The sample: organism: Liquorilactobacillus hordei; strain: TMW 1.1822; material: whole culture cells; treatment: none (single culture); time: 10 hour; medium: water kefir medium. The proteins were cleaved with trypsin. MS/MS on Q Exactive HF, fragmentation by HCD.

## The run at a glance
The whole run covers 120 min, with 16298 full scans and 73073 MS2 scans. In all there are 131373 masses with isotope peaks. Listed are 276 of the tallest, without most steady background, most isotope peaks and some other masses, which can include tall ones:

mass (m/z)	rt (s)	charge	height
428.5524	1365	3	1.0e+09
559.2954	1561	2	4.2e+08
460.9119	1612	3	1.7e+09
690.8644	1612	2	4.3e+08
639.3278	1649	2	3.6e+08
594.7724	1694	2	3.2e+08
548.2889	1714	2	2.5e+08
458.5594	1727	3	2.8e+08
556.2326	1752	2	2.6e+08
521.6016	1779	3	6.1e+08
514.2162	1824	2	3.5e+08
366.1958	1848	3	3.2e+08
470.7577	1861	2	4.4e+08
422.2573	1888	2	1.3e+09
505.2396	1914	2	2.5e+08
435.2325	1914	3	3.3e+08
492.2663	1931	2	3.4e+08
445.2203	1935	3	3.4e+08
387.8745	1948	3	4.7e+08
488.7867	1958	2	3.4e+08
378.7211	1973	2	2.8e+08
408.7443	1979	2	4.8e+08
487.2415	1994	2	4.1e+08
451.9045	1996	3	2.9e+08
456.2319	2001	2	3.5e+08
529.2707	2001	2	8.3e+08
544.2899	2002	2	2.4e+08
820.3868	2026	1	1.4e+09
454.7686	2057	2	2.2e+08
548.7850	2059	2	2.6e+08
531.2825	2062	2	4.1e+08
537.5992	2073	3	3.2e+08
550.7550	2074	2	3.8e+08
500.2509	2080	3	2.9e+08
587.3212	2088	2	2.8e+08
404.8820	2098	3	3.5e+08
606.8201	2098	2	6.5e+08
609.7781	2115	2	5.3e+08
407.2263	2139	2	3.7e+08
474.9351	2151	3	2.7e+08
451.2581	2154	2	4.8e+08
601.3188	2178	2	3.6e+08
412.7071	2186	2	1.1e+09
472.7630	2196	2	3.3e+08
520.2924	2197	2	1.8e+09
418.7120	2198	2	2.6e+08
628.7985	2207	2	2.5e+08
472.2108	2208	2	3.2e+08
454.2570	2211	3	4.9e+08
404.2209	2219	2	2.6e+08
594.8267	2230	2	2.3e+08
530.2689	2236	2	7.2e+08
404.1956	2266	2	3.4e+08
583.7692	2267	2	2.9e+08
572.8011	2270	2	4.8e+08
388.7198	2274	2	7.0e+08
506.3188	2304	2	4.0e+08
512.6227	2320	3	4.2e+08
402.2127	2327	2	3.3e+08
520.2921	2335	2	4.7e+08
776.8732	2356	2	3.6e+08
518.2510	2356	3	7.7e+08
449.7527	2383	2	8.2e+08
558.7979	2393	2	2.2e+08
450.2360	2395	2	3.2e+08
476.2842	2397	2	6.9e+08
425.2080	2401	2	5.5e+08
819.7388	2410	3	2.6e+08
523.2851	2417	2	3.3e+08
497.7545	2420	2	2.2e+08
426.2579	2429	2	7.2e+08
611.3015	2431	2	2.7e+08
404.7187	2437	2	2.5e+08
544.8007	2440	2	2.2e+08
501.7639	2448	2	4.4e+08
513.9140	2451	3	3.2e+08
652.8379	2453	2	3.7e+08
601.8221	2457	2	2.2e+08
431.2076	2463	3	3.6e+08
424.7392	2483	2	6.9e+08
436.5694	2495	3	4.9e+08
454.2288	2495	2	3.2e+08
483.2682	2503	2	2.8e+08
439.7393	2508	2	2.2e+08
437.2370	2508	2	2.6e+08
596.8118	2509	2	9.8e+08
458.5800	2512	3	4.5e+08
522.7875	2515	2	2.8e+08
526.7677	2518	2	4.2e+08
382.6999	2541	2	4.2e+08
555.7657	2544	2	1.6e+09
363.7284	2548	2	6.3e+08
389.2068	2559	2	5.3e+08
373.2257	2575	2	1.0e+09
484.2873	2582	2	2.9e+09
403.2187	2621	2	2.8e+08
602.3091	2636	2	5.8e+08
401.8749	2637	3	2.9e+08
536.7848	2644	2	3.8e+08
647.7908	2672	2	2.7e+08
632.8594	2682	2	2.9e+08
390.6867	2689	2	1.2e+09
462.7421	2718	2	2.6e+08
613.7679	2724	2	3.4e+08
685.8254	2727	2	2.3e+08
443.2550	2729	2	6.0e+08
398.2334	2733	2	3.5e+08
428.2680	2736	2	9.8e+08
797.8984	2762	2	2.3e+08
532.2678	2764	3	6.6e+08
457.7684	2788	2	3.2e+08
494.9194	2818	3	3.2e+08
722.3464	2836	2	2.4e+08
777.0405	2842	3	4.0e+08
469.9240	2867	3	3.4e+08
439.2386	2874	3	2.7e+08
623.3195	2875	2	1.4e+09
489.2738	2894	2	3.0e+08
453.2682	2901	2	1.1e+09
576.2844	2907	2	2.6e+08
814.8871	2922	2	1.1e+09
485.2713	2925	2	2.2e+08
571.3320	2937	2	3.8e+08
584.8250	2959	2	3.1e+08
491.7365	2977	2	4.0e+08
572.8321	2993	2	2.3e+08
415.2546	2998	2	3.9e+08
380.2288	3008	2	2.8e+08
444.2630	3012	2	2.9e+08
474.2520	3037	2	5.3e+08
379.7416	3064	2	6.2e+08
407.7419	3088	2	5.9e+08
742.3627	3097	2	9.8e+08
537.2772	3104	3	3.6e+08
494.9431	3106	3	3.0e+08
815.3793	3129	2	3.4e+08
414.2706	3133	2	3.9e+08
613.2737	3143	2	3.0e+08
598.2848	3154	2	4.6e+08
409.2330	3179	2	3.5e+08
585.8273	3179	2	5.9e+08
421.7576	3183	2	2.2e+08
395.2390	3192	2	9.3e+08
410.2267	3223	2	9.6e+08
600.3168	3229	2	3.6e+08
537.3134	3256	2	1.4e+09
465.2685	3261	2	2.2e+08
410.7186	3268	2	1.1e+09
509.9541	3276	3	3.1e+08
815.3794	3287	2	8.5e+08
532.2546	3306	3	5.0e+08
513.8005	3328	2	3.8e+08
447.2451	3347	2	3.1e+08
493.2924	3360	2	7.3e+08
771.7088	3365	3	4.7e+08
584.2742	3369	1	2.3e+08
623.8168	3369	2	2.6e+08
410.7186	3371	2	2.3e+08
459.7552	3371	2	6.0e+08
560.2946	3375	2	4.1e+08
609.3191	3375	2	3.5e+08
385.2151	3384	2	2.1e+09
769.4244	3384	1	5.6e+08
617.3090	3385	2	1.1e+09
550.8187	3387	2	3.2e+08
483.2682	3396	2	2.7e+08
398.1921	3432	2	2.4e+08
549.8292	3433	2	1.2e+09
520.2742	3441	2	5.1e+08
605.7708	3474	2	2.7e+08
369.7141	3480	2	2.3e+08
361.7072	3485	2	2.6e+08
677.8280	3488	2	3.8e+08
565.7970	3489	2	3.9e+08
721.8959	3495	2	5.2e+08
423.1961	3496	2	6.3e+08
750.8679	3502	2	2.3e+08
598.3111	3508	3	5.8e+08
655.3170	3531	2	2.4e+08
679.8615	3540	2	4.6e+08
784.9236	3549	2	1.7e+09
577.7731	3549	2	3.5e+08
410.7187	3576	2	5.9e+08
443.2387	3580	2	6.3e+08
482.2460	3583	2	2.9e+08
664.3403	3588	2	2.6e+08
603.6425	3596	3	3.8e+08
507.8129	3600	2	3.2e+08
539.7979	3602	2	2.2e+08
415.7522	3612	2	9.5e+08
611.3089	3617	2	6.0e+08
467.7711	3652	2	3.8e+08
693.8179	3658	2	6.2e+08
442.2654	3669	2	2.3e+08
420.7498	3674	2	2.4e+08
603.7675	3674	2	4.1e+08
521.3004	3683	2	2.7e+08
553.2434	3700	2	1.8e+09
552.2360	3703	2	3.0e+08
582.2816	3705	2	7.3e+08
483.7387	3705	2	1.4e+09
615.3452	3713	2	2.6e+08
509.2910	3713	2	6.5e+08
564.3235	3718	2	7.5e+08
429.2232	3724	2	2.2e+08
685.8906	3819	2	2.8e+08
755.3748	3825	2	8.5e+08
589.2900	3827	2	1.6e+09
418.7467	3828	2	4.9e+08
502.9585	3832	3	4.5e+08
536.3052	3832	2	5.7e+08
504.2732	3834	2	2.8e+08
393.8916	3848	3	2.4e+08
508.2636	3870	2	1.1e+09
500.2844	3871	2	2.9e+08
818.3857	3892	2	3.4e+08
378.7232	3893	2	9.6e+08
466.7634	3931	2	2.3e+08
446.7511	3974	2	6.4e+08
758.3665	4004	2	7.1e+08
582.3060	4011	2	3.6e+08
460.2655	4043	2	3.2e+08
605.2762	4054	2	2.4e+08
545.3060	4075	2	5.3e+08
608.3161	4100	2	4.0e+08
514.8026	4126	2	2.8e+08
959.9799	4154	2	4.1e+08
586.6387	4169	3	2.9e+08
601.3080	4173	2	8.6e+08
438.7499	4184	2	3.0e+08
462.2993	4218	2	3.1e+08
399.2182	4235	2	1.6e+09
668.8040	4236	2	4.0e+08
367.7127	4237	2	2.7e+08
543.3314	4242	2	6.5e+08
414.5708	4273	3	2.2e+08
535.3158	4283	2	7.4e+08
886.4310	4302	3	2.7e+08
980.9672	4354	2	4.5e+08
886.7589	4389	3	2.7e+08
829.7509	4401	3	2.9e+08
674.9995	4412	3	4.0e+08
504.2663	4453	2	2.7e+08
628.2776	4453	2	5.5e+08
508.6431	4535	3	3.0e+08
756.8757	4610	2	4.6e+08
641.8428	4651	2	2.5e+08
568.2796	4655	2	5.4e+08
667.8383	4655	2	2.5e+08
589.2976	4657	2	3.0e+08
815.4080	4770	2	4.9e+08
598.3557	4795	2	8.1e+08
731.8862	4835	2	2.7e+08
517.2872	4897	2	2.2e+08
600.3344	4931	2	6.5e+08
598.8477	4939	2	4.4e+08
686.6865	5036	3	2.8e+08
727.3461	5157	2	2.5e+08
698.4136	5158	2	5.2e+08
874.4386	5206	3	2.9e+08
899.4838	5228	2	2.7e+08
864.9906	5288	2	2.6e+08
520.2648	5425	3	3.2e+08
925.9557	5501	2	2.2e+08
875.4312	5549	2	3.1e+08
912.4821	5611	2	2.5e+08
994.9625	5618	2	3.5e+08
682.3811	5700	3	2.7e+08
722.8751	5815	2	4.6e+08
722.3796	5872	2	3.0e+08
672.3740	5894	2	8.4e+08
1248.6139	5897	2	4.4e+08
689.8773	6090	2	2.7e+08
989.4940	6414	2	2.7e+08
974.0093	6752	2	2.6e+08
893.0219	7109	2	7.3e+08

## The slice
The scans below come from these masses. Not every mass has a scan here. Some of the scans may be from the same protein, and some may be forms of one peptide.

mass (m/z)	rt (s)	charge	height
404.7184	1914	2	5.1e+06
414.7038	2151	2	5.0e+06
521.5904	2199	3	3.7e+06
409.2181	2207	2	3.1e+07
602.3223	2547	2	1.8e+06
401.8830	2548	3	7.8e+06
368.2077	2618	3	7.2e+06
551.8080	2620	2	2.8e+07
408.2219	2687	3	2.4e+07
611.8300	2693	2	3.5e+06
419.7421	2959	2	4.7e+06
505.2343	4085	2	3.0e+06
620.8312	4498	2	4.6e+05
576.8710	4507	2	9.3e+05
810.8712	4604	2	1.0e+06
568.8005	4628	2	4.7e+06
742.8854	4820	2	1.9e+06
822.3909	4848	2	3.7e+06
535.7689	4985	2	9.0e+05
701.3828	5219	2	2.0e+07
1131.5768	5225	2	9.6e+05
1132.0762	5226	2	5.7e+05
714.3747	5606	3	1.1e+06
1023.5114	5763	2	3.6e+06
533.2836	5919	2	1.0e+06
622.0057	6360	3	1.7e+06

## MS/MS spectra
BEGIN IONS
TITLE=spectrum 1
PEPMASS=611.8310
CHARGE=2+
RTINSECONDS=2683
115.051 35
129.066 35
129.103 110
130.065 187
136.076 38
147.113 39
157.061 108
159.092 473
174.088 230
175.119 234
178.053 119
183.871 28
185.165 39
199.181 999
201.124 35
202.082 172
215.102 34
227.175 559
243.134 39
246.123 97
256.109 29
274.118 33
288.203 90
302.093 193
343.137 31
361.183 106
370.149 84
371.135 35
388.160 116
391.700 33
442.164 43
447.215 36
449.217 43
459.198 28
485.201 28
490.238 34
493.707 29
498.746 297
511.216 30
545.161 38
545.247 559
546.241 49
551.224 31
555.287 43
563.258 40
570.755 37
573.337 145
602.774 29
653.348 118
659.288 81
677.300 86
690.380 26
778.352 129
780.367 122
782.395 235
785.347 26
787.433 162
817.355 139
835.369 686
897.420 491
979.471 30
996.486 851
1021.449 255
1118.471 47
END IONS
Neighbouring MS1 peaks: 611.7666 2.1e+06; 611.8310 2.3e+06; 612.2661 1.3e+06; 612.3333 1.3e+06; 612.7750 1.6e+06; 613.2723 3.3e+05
Possible identities: {"LIVDENNHLR": 0.99}
From: Leucine--tRNA ligase (leuS, A0A3Q8C9T9, Liquorilactobacillus hordei)
Annotated peaks: 175.119 [y1] | 199.181 [a2] | 215.102 [internal-VD] | 227.175 [b2] | 288.203 [y2] | 391.700 [y6++] | 449.217 [y7++] | 490.238 [y8-NH3++] | 498.746 [y8++] | 555.287 [y9++] | 653.348 [y5] | 782.395 [y6] | 897.420 [y7] | 996.486 [y8]

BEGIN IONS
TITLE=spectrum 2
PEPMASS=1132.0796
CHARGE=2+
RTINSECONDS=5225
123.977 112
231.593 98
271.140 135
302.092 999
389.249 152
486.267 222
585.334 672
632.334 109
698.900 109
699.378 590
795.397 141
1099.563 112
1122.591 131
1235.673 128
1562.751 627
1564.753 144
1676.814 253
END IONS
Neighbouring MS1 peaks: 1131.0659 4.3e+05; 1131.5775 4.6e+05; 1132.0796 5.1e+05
Possible identities: {"SKGNVVNPDDIVVEYGADTLR via the M+2 peak": 0.90}
From: Leucine--tRNA ligase (leuS, A0A3Q8C9T9, Liquorilactobacillus hordei)
Annotated peaks: 271.140 [internal-GNV] | 389.249 [y3] | 486.267 [b5] | 585.334 [b6] | 632.334 [y6] | 699.378 [b7] | 795.397 [y7] | 1122.591 [y10] | 1235.673 [y11] | 1562.751 [y14] | 1676.814 [y15]

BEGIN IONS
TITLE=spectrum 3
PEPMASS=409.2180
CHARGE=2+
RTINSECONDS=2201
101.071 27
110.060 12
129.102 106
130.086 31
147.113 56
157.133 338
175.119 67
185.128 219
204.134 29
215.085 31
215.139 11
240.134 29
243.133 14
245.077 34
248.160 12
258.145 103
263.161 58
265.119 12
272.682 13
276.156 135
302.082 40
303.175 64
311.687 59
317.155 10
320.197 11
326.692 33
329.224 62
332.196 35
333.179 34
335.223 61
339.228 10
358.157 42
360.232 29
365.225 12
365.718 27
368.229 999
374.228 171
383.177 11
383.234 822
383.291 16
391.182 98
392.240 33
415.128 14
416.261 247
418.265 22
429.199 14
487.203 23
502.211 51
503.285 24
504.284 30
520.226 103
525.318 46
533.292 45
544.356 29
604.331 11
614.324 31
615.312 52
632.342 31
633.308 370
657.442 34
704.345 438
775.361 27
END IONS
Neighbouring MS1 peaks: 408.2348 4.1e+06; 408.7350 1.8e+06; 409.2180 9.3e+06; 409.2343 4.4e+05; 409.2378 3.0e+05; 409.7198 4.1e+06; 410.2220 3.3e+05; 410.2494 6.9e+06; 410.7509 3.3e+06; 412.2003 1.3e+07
Possible identities: {"IALEDEK": 0.99}
From: Leucine--tRNA ligase (leuS, A0A3Q8C9T9, Liquorilactobacillus hordei)
Annotated peaks: 129.102 [y1-H2O] | 130.086 [y1-NH3] | 147.113 [y1] | 157.133 [a2] | 185.128 [b2] | 258.145 [y2-H2O] | 276.156 [y2] | 317.155 [y5++] | 391.182 [y3] | 429.199 [internal-ALED] | 487.203 [internal-LEDE] | 502.211 [y4-H2O] | 520.226 [y4] | 633.308 [y5] | 704.345 [y6]

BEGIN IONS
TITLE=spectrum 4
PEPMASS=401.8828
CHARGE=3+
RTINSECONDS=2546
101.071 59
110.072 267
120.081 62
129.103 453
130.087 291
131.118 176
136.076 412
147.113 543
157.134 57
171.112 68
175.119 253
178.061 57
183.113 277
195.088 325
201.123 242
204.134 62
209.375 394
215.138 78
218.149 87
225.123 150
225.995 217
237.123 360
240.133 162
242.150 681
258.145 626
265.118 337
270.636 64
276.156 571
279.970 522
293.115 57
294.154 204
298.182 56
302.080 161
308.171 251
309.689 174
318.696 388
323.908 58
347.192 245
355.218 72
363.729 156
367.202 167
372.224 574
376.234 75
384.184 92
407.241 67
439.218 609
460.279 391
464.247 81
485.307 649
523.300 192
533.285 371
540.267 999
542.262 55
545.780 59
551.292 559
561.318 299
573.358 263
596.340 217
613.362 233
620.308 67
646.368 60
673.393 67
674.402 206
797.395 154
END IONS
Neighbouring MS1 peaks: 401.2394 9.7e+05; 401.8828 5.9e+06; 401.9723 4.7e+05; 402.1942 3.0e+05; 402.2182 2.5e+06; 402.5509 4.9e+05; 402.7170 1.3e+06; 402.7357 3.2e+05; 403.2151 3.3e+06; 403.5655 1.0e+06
Possible identities: {"LGHVGSITYEK": 0.99}
From: Leucine--tRNA ligase (leuS, A0A3Q8C9T9, Liquorilactobacillus hordei)
Annotated peaks: 110.072 [immonium H] | 129.103 [y1-H2O] | 130.087 [y1-NH3] | 136.076 [immonium Y] | 147.113 [y1] | 171.112 [b2] | 258.145 [y2-H2O] | 270.636 [y4++] | 276.156 [y2] | 294.154 [internal-GHV] | 308.171 [b3] | 407.241 [b4] | 439.218 [y3] | 523.300 [a6] | 533.285 [b6-H2O] | 540.267 [y4] | 545.780 [y10++] | 551.292 [b6] | 646.368 [b7-H2O] | 797.395 [y7]

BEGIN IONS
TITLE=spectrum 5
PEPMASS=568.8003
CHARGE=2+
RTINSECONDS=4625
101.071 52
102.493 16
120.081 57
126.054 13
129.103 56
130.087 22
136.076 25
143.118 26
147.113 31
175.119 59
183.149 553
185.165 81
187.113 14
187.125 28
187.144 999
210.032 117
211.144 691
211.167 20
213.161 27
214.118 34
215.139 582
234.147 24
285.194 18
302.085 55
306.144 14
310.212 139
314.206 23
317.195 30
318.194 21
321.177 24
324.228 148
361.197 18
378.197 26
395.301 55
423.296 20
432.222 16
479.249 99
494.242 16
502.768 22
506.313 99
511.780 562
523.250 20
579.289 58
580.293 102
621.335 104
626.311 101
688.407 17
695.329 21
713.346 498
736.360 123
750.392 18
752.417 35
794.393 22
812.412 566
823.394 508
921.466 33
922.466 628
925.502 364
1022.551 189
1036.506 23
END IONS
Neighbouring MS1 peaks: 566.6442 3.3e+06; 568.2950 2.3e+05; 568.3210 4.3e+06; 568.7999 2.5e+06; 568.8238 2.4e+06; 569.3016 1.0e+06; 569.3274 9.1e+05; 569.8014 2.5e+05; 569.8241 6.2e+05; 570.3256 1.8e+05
Possible identities: {"TLVSDDAFLR": 0.99}
From: DJ-1/PfpI domain-containing protein (BSQ49_04060, A0A3S6QT29, Liquorilactobacillus hordei)
Annotated peaks: 120.081 [immonium F] | 175.119 [y1] | 187.144 [a2] | 215.139 [b2] | 314.206 [b3] | 506.313 [y4] | 621.335 [y5] | 736.360 [y6] | 823.394 [y7] | 922.466 [y8]

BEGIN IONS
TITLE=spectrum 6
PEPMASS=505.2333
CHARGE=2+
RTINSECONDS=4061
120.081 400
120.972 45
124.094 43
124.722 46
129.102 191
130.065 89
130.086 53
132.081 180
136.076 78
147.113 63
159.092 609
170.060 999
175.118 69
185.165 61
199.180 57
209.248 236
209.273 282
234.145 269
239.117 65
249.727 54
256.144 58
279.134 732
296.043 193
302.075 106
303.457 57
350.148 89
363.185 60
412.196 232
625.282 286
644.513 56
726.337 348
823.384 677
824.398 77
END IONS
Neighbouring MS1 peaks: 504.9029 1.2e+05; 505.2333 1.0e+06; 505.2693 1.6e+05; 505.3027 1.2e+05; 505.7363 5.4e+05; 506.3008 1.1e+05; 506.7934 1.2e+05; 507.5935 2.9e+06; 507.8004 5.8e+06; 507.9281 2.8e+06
Possible identities: {"WPTFDESK": 0.99}
From: Leucine--tRNA ligase (leuS, A0A3Q8C9T9, Liquorilactobacillus hordei)
Annotated peaks: 120.081 [immonium F] | 129.102 [y1-H2O] | 130.086 [y1-NH3] | 147.113 [y1] | 159.092 [immonium W] | 234.145 [y2] | 256.144 [a2] | 363.185 [y3] | 412.196 [y7++] | 625.282 [y5] | 726.337 [y6] | 823.384 [y7]

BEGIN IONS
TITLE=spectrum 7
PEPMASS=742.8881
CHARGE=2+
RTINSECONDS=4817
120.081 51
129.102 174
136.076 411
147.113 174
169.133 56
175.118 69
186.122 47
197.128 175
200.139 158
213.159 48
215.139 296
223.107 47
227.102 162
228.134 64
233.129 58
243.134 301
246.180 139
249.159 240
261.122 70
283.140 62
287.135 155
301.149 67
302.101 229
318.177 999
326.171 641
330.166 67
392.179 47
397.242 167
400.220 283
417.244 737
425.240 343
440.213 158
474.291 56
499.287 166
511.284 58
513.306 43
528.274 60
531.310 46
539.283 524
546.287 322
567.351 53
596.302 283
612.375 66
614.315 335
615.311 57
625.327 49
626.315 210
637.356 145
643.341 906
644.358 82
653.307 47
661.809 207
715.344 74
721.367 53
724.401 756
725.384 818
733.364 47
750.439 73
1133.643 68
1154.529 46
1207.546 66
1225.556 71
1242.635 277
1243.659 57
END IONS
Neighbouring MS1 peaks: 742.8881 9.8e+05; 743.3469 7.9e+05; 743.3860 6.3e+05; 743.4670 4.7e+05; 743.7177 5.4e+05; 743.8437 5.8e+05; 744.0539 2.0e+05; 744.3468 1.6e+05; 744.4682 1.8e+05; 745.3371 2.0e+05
Possible identities: {"IESYNQLYLDVK": 0.99}
From: DJ-1/PfpI domain-containing protein (BSQ49_04060, A0A3S6QT29, Liquorilactobacillus hordei)
Annotated peaks: 129.102 [y1-H2O] | 136.076 [immonium Y] | 147.113 [y1] | 215.139 [a2] | 243.134 [b2] | 246.180 [y2] | 330.166 [b3] | 474.291 [y4] | 637.356 [y5] | 750.439 [y6] | 1242.635 [y10]

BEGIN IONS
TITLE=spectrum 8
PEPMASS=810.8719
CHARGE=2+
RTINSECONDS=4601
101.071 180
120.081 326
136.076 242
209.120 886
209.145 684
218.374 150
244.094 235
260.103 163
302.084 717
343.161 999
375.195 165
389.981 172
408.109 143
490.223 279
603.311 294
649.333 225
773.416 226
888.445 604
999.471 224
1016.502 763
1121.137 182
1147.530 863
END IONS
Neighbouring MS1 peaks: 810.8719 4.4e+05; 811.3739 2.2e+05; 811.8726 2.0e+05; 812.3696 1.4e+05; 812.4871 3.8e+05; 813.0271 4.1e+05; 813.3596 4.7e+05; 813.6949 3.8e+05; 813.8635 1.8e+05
Possible identities: {"VDQMMQDGLLDEAR": 0.99}
From: tRNA dimethylallyltransferase (miaA, A0A3S6QV44, Liquorilactobacillus hordei)
Annotated peaks: 101.071 [immonium Q] | 244.094 [internal-DQ] | 343.161 [b3] | 375.195 [y3] | 490.223 [y4] | 603.311 [y5] | 773.416 [y7] | 888.445 [y8] | 999.471 [y9-NH3] | 1016.502 [y9] | 1147.530 [y10]

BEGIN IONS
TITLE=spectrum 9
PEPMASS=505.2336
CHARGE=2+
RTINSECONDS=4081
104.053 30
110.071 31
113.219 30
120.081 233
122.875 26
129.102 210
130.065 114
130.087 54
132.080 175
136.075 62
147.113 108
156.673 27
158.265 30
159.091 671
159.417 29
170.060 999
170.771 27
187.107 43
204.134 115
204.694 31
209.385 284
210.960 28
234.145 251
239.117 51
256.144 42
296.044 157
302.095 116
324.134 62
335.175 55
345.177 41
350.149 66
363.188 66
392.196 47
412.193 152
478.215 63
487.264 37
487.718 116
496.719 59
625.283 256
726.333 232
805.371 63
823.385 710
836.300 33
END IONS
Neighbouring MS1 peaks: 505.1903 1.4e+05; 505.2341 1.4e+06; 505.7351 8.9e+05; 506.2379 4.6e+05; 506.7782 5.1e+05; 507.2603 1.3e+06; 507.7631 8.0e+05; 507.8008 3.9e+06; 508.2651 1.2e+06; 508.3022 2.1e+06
Same precursor as scan 6 and at about the same time. The peaks in common include scan 6's y1, y2, y3, y5, y6, y7 and y7++.
Possible identities: {"WPTFDESK": 0.99}
From: Leucine--tRNA ligase (leuS, A0A3Q8C9T9, Liquorilactobacillus hordei)
Annotated peaks: 120.081 [immonium F] | 129.102 [y1-H2O] | 130.087 [y1-NH3] | 147.113 [y1] | 159.091 [immonium W] | 234.145 [y2] | 256.144 [a2] | 345.177 [y3-H2O] | 363.188 [y3] | 412.193 [y7++] | 478.215 [y4] | 496.719 [precursor-NH3++] | 625.283 [y5] | 726.333 [y6] | 805.371 [y7-H2O] | 823.385 [y7]

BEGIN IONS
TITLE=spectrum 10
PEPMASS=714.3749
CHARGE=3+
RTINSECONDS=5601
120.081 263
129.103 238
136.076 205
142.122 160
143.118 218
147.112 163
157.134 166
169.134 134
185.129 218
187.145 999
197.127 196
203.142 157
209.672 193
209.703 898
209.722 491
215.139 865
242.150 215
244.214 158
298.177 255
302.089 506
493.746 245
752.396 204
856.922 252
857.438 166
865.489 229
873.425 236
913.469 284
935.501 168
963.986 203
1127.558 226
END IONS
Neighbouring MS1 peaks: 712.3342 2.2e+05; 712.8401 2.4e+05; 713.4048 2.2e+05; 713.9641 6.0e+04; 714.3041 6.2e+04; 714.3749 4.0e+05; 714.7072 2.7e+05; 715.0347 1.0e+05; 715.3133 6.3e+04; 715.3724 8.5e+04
Possible identities: {"ITTLNDN(+0.98)KLDFIYNQTVK": 0.45, "ITTLN(+0.98)DNKLDFIYNQTVK": 0.45}
Positional isomers that this scan does not fully resolve.
From: Leucine--tRNA ligase (leuS, A0A3Q8C9T9, Liquorilactobacillus hordei)
Annotated peaks (best match): 120.081 [immonium F] | 129.103 [y1-H2O] | 136.076 [immonium Y] | 147.112 [y1] | 187.145 [a2] | 197.127 [b2-H2O] | 215.139 [b2] | 298.177 [b3-H2O] | 752.396 [y6] | 856.922 [y14++] | 865.489 [y7] | 913.469 [y15++] | 963.986 [y16++] | 1127.558 [y9]

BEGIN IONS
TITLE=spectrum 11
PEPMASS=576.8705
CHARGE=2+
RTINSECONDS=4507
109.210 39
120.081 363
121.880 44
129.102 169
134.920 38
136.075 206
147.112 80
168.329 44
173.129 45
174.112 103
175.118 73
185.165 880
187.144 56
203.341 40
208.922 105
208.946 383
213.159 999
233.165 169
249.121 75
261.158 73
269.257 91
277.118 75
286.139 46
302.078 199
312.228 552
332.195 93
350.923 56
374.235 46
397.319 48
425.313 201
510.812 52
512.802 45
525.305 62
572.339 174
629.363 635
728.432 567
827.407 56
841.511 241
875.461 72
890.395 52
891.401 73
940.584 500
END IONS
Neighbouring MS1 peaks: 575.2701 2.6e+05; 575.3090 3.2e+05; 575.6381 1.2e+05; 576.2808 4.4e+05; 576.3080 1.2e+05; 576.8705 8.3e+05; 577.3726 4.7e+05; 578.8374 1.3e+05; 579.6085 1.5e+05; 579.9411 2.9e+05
Possible identities: {"VIVIVGPTAVGK": 0.99}
From: tRNA dimethylallyltransferase (miaA, A0A3S6QV44, Liquorilactobacillus hordei)
Annotated peaks: 129.102 [y1-H2O] | 147.112 [y1] | 185.165 [a2] | 213.159 [b2] | 312.228 [b3] | 374.235 [y4] | 397.319 [a4] | 425.313 [b4] | 572.339 [y6] | 629.363 [y7] | 728.432 [y8] | 841.511 [y9] | 940.584 [y10]

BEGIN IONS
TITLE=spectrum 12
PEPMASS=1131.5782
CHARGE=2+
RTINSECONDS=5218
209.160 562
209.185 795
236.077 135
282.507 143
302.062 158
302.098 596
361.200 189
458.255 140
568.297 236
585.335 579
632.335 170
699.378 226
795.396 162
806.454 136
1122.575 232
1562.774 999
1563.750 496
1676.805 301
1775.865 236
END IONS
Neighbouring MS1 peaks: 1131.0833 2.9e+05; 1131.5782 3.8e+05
Possible identities: {"SKGNVVNPDDIVVEYGADTLR via the M+1 peak": 0.90}
From: Leucine--tRNA ligase (leuS, A0A3Q8C9T9, Liquorilactobacillus hordei)
Annotated peaks: 585.335 [b6] | 632.335 [y6] | 699.378 [b7] | 795.396 [y7] | 1122.575 [y10] | 1562.774 [y14] | 1676.805 [y15] | 1775.865 [y16]

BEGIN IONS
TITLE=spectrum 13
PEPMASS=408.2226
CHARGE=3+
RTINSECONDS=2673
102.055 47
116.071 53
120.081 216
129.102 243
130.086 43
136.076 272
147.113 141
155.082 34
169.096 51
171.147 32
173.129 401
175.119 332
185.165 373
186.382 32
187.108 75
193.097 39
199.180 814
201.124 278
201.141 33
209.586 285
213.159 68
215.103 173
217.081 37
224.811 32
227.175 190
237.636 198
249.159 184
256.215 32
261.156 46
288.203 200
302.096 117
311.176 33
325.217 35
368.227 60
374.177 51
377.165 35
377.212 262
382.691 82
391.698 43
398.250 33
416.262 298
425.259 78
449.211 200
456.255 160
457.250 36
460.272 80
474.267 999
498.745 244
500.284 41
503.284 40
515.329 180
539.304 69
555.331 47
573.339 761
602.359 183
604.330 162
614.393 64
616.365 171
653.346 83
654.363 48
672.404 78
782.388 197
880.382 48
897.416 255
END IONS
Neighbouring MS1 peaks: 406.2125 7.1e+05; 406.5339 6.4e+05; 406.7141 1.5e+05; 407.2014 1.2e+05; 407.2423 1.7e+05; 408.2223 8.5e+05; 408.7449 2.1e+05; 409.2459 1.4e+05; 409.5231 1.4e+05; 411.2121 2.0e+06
Same neutral mass as scan 1, at another charge and at about the same time. Recurring here: scan 1's y1, y2, y5, y6, y6++, y7, y7++ and y8++.
Possible identities: {"LIVDENNHLR": 0.99}
From: Leucine--tRNA ligase (leuS, A0A3Q8C9T9, Liquorilactobacillus hordei)
Annotated peaks: 102.055 [immonium E] | 175.119 [y1] | 199.180 [a2] | 227.175 [b2] | 288.203 [y2] | 382.691 [y6-H2O++] | 391.698 [y6++] | 425.259 [y3] | 449.211 [y7++] | 498.745 [y8++] | 539.304 [y4] | 653.346 [y5] | 782.388 [y6] | 880.382 [y7-NH3] | 897.416 [y7]

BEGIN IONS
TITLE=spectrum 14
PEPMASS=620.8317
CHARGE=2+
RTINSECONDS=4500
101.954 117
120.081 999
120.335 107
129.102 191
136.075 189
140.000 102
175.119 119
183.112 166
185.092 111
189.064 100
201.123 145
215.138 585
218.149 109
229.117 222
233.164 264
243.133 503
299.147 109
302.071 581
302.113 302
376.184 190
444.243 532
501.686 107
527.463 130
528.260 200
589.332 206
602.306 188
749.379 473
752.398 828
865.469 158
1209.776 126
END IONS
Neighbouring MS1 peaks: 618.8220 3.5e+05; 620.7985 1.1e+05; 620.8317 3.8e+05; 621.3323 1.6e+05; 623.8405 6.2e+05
Possible identities: {"LDFIYNQTVK": 0.90}
From: Leucine--tRNA ligase (leuS, A0A3Q8C9T9, Liquorilactobacillus hordei)
Annotated peaks: 120.081 [immonium F] | 129.102 [y1-H2O] | 136.075 [immonium Y] | 201.123 [a2] | 229.117 [b2] | 376.184 [b3] | 589.332 [y5] | 752.398 [y6] | 865.469 [y7]

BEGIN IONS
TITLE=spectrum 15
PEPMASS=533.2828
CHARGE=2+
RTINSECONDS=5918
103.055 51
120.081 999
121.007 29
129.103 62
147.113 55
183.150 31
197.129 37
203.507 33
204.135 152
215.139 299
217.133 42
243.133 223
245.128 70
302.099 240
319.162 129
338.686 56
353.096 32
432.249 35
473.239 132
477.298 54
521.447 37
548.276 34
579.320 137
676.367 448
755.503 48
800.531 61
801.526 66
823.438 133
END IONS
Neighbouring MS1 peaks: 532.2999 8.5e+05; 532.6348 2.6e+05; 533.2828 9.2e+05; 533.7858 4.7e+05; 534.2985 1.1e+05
Possible identities: {"ELFPFIDGK": 0.99}
From: tRNA dimethylallyltransferase (miaA, A0A3S6QV44, Liquorilactobacillus hordei)
Annotated peaks: 120.081 [immonium F] | 129.103 [y1-H2O] | 147.113 [y1] | 204.135 [y2] | 215.139 [a2] | 217.133 [internal-FP-CO] | 243.133 [b2] | 245.128 [internal-FP] | 319.162 [y3] | 338.686 [y6++] | 432.249 [y4] | 473.239 [internal-PFID] | 579.320 [y5] | 676.367 [y6] | 823.438 [y7]

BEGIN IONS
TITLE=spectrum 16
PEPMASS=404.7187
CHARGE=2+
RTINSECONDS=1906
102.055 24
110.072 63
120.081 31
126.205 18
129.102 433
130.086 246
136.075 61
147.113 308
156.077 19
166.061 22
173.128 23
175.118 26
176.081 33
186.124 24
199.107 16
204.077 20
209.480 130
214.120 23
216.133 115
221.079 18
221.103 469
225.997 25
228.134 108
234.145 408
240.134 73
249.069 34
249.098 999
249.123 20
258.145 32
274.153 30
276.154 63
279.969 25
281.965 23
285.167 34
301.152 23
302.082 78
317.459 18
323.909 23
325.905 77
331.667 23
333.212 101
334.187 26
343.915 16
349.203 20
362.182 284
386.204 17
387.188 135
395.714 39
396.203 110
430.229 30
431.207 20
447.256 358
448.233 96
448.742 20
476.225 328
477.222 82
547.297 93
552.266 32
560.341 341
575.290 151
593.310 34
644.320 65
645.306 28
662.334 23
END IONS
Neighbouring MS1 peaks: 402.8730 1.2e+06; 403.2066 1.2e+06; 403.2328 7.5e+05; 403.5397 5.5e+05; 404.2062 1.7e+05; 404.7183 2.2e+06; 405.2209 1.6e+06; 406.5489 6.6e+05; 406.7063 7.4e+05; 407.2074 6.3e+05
Possible identities: {"(-17.03)-QHLNVSK": 0.99}
From: Leucine--tRNA ligase (leuS, A0A3Q8C9T9, Liquorilactobacillus hordei)
Annotated peaks: 110.072 [immonium H] | 129.102 [y1-H2O] | 130.086 [y1-NH3] | 147.113 [y1] | 186.124 [internal-NV-CO] | 214.120 [internal-NV] | 216.133 [y2-H2O] | 221.103 [a2] | 228.134 [internal-LN] | 234.145 [y2] | 249.098 [b2] | 301.152 [internal-NVS] | 331.667 [b6++] | 333.212 [y3] | 334.187 [a3] | 349.203 [y6++] | 362.182 [b3] | 395.714 [precursor-H2O++] | 396.203 [precursor-NH3++] | 430.229 [y4-NH3] | 447.256 [y4] | 448.233 [a4] | 476.225 [b4] | 547.297 [a5] | 560.341 [y5] | 575.290 [b5] | 644.320 [b6-H2O]

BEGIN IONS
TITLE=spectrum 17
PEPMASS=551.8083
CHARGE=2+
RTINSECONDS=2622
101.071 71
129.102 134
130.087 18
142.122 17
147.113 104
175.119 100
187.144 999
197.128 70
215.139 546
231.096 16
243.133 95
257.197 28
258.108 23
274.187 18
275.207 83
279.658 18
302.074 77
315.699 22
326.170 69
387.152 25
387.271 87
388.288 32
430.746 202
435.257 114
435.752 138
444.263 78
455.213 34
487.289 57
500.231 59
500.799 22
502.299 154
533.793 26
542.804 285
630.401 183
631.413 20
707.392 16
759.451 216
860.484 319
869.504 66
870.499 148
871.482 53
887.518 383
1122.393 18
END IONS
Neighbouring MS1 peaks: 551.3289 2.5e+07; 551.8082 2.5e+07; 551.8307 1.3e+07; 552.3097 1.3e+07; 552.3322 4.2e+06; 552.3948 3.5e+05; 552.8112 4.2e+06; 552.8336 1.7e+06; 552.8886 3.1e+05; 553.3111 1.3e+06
Possible identities: {"EITEKDIVR": 0.99}
From: Leucine--tRNA ligase (leuS, A0A3Q8C9T9, Liquorilactobacillus hordei)
Annotated peaks: 175.119 [y1] | 215.139 [a2] | 231.096 [internal-TE] | 243.133 [b2] | 274.187 [y2] | 315.699 [y5++] | 326.170 [b3-H2O] | 387.271 [y3] | 430.746 [y7++] | 455.213 [b4-H2O] | 487.289 [y8++] | 502.299 [y4] | 542.804 [precursor-H2O++] | 630.401 [y5] | 860.484 [y7]

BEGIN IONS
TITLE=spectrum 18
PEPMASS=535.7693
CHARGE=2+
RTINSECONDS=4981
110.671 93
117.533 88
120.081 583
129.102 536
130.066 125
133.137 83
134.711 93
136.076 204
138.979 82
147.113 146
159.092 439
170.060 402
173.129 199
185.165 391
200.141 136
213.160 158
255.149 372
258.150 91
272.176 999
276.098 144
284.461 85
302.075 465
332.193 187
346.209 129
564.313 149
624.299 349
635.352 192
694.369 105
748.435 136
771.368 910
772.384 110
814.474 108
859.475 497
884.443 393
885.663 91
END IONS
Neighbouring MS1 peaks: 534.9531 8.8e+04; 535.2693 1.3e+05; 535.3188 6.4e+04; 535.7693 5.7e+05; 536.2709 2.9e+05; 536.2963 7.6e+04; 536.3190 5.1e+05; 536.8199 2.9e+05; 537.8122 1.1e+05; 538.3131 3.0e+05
Possible identities: {"WLFYEGGAK": 0.95}
From: tRNA dimethylallyltransferase (miaA, A0A3S6QV44, Liquorilactobacillus hordei)
Annotated peaks: 120.081 [immonium F] | 129.102 [y1-H2O] | 136.076 [immonium Y] | 147.113 [y1] | 159.092 [immonium W] | 200.141 [y2-H2O] | 272.176 [a2] | 332.193 [y4] | 624.299 [y6] | 771.368 [y7] | 884.443 [y8]

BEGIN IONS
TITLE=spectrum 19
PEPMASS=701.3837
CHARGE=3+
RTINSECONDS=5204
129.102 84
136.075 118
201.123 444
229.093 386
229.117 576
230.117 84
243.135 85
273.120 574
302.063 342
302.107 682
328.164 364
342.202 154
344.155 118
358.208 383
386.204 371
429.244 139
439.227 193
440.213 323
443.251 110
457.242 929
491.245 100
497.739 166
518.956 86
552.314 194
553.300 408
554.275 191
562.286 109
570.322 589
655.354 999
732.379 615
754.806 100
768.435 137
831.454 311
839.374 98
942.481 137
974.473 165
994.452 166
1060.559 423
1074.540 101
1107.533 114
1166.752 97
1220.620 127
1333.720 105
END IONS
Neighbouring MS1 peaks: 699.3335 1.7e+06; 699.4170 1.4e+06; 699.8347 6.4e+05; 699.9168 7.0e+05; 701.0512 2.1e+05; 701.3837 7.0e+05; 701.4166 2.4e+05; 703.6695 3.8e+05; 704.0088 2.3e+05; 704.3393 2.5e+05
Possible identities: {"HISDINEQGILLIPGGPATR via the M+1 peak": 0.70}
From: DJ-1/PfpI domain-containing protein (BSQ49_04060, A0A3S6QT29, Liquorilactobacillus hordei), if the peptide is right
Annotated peaks: 497.739 [b9++] | 554.275 [b10++] | 655.354 [y7] | 768.435 [y8] | 994.452 [b9] | 1107.533 [b10] | 1220.620 [b11] | 1333.720 [b12]

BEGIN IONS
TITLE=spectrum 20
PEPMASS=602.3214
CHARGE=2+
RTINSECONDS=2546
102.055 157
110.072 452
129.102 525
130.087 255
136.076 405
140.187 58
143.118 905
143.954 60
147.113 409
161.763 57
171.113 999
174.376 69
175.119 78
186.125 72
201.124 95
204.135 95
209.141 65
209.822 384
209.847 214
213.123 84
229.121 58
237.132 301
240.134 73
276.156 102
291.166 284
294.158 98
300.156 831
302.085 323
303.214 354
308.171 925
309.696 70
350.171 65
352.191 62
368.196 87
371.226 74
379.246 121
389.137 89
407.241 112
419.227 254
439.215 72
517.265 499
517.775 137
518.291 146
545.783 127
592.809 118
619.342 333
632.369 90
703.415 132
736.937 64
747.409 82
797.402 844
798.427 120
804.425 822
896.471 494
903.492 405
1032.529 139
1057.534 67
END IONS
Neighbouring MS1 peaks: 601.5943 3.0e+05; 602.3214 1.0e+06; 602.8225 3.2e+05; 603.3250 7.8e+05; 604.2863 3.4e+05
Same neutral mass as scan 4, in a different charge state and at about the same time. Recurring here: that scan's b2, b3, b4, y1, y2, y3, y7 and y10++.
Possible identities: {"LGHVGSITYEK": 0.99}
From: Leucine--tRNA ligase (leuS, A0A3Q8C9T9, Liquorilactobacillus hordei)
Annotated peaks: 102.055 [immonium E] | 110.072 [immonium H] | 129.102 [y1-H2O] | 130.087 [y1-NH3] | 136.076 [immonium Y] | 143.118 [a2] | 147.113 [y1] | 171.113 [b2] | 201.124 [internal-SI] | 209.141 [internal-HV-CO] | 237.132 [internal-HV] | 276.156 [y2] | 294.158 [internal-GHV] | 308.171 [b3] | 379.246 [a4] | 407.241 [b4] | 439.215 [y3] | 517.265 [y9++] | 545.783 [y10++] | 747.409 [b8-H2O] | 797.402 [y7] | 896.471 [y8] | 1057.534 [b10]
Looks chimeric with: GLEVGQTVQSGK [z=2] - 204.135 [y2] | 291.166 [y3] | 300.156 [b3] | 419.227 [y4] | 518.291 [y5] | 619.342 [y6] | 804.425 [y8] | 903.492 [y9] | 1032.529 [y10]

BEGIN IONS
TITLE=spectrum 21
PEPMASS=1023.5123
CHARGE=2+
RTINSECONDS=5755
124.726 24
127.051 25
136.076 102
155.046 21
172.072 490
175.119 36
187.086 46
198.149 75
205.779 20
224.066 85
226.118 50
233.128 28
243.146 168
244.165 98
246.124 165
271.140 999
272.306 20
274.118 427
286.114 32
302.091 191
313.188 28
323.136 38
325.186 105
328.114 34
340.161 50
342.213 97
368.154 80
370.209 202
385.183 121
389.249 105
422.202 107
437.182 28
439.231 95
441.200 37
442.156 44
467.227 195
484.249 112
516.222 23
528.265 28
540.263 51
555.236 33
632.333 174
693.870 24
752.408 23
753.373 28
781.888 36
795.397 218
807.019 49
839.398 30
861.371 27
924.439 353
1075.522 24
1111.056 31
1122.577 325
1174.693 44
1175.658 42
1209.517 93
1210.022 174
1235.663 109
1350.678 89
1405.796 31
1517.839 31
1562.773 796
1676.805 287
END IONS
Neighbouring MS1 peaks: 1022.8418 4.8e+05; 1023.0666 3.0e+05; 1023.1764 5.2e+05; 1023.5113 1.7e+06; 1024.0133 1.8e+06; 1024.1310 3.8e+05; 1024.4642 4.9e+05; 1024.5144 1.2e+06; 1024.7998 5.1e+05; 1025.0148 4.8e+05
Possible identities: {"GNVVNPDDIVVEYGADTLR": 0.99}
From: Leucine--tRNA ligase (leuS, A0A3Q8C9T9, Liquorilactobacillus hordei)
Annotated peaks: 136.076 [immonium Y] | 155.046 [b2-NH3] | 172.072 [b2] | 175.119 [y1] | 243.146 [a3] | 271.140 [b3] | 313.188 [internal-NVV] | 328.114 [internal-PDD] | 342.213 [a4] | 370.209 [b4] | 389.249 [y3] | 441.200 [internal-PDDI] | 442.156 [internal-NPDD] | 467.227 [b5-NH3] | 484.249 [b5] | 540.263 [internal-PDDIV] | 632.333 [y6] | 781.888 [y14++] | 795.397 [y7] | 924.439 [b9] | 1122.577 [b11] | 1235.663 [y11] | 1350.678 [y12] | 1562.773 [y14] | 1676.805 [y15]

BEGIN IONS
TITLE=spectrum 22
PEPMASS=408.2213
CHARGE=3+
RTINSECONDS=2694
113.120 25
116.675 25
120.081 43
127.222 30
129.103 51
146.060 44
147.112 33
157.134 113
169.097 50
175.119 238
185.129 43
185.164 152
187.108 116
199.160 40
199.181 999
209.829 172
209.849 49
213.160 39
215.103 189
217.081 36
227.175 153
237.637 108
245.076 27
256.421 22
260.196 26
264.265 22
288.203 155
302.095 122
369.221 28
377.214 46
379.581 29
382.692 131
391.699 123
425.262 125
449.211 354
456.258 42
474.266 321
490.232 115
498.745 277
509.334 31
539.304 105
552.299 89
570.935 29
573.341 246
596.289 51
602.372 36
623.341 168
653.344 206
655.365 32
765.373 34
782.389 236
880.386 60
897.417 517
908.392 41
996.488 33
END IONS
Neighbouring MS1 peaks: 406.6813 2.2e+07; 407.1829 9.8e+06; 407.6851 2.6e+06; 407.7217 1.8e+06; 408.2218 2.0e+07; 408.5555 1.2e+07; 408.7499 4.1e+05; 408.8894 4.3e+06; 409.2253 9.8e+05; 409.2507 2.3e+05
Same precursor as scan 13 and at about the same time. The peaks in common include that scan's y3, y4, y5, y6, y6++, y7, y7++ and y8++.
Possible identities: {"LIVDENNHLR": 0.99}
From: Leucine--tRNA ligase (leuS, A0A3Q8C9T9, Liquorilactobacillus hordei)
Annotated peaks: 175.119 [y1] | 185.164 [internal-IV-CO] | 187.108 [internal-VD-CO] | 199.181 [a2] | 213.160 [internal-IV] | 215.103 [internal-VD] | 217.081 [internal-DE-CO] | 227.175 [b2] | 245.076 [internal-DE] | 288.203 [y2] | 382.692 [y6-H2O++] | 391.699 [y6++] | 425.262 [y3] | 449.211 [y7++] | 490.232 [y8-NH3++] | 498.745 [y8++] | 539.304 [y4] | 552.299 [b5-H2O] | 653.344 [y5] | 782.389 [y6] | 880.386 [y7-NH3] | 897.417 [y7] | 996.488 [y8]

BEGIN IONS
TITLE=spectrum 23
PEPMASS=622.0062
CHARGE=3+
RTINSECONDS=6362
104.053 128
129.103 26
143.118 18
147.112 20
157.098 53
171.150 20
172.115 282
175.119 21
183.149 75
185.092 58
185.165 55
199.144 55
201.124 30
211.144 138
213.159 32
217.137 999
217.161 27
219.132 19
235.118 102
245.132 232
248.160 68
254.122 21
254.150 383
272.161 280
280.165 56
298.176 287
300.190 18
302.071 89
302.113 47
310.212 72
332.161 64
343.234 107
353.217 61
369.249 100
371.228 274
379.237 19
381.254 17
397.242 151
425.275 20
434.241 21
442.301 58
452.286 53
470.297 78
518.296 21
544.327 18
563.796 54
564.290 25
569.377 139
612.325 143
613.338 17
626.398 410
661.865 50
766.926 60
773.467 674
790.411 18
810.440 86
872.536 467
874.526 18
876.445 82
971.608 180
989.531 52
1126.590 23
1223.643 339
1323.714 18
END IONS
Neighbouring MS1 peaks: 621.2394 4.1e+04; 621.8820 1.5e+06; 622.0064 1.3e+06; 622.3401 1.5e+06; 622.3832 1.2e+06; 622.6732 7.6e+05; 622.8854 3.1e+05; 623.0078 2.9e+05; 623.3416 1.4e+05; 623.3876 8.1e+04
Possible identities: {"MISPIVPHIAEELWTK": 0.99}
From: Leucine--tRNA ligase (leuS, A0A3Q8C9T9, Liquorilactobacillus hordei)
Annotated peaks: 104.053 [immonium M] | 129.103 [y1-H2O] | 147.112 [y1] | 217.137 [a2] | 245.132 [b2] | 248.160 [y2] | 280.165 [internal-ISP-H2O] | 298.176 [internal-ISP] | 310.212 [internal-PIV] | 332.161 [b3] | 397.242 [internal-SPIV] | 434.241 [y3] | 544.327 [internal-PIVPH] | 563.796 [y9++] | 612.325 [y10++] | 661.865 [y11++] | 766.926 [y13++] | 810.440 [y14++] | 876.445 [y7] | 989.531 [y8] | 1126.590 [y9] | 1223.643 [y10]

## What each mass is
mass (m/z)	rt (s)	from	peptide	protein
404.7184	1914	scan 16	(-17.03)-QHLNVSK	leuS
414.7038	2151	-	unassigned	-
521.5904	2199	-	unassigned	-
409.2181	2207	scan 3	IALEDEK	leuS
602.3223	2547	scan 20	LGHVGSITYEK	leuS
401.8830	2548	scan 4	LGHVGSITYEK	leuS
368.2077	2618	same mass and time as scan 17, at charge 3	EITEKDIVR	leuS
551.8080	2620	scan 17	EITEKDIVR	leuS
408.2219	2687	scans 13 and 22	LIVDENNHLR	leuS
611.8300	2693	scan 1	LIVDENNHLR	leuS
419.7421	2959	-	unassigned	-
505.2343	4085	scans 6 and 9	WPTFDESK	leuS
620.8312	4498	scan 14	LDFIYNQTVK	leuS
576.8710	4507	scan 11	VIVIVGPTAVGK	miaA
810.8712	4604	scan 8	VDQMMQDGLLDEAR	miaA
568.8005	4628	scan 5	TLVSDDAFLR	DJ-1/PfpI domain-containing protein (A0A3S6QT29)
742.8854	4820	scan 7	IESYNQLYLDVK	DJ-1/PfpI domain-containing protein (A0A3S6QT29)
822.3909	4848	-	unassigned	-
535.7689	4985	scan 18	WLFYEGGAK	miaA
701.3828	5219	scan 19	HISDINEQGILLIPGGPATR via the M+1 peak (uncertain)	DJ-1/PfpI domain-containing protein (A0A3S6QT29), if the peptide is right
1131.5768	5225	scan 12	SKGNVVNPDDIVVEYGADTLR via the M+1 peak	leuS
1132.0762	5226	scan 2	SKGNVVNPDDIVVEYGADTLR via the M+2 peak	leuS
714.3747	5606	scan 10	ITTLNDN(+0.98)KLDFIYNQTVK (site uncertain)	leuS
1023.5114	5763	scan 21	GNVVNPDDIVVEYGADTLR	leuS
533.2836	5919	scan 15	ELFPFIDGK	miaA
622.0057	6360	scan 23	MISPIVPHIAEELWTK	leuS

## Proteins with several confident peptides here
- Scans 1, 2, 3, 4, 6, 9, 10, 12, 13, 14, 16, 17, 20, 21, 22 and 23: 11 peptides of Leucine--tRNA ligase (leuS, A0A3Q8C9T9, Liquorilactobacillus hordei). These scans cover residues 580-600, 633-642, 645-662, 704-738, 756-762, 772-778 and 782-790 of its 804 residues.
- Scans 5 and 7: 2 peptides of DJ-1/PfpI domain-containing protein (BSQ49_04060, A0A3S6QT29, Liquorilactobacillus hordei). These scans cover residues 42-53 and 74-83 of its 194 residues. Scan 19 may belong here too.
- Scans 8, 11, 15 and 18: 4 peptides of tRNA dimethylallyltransferase (miaA, A0A3S6QV44, Liquorilactobacillus hordei). These scans cover residues 5-16, 211-233 and 244-252 of its 310 residues.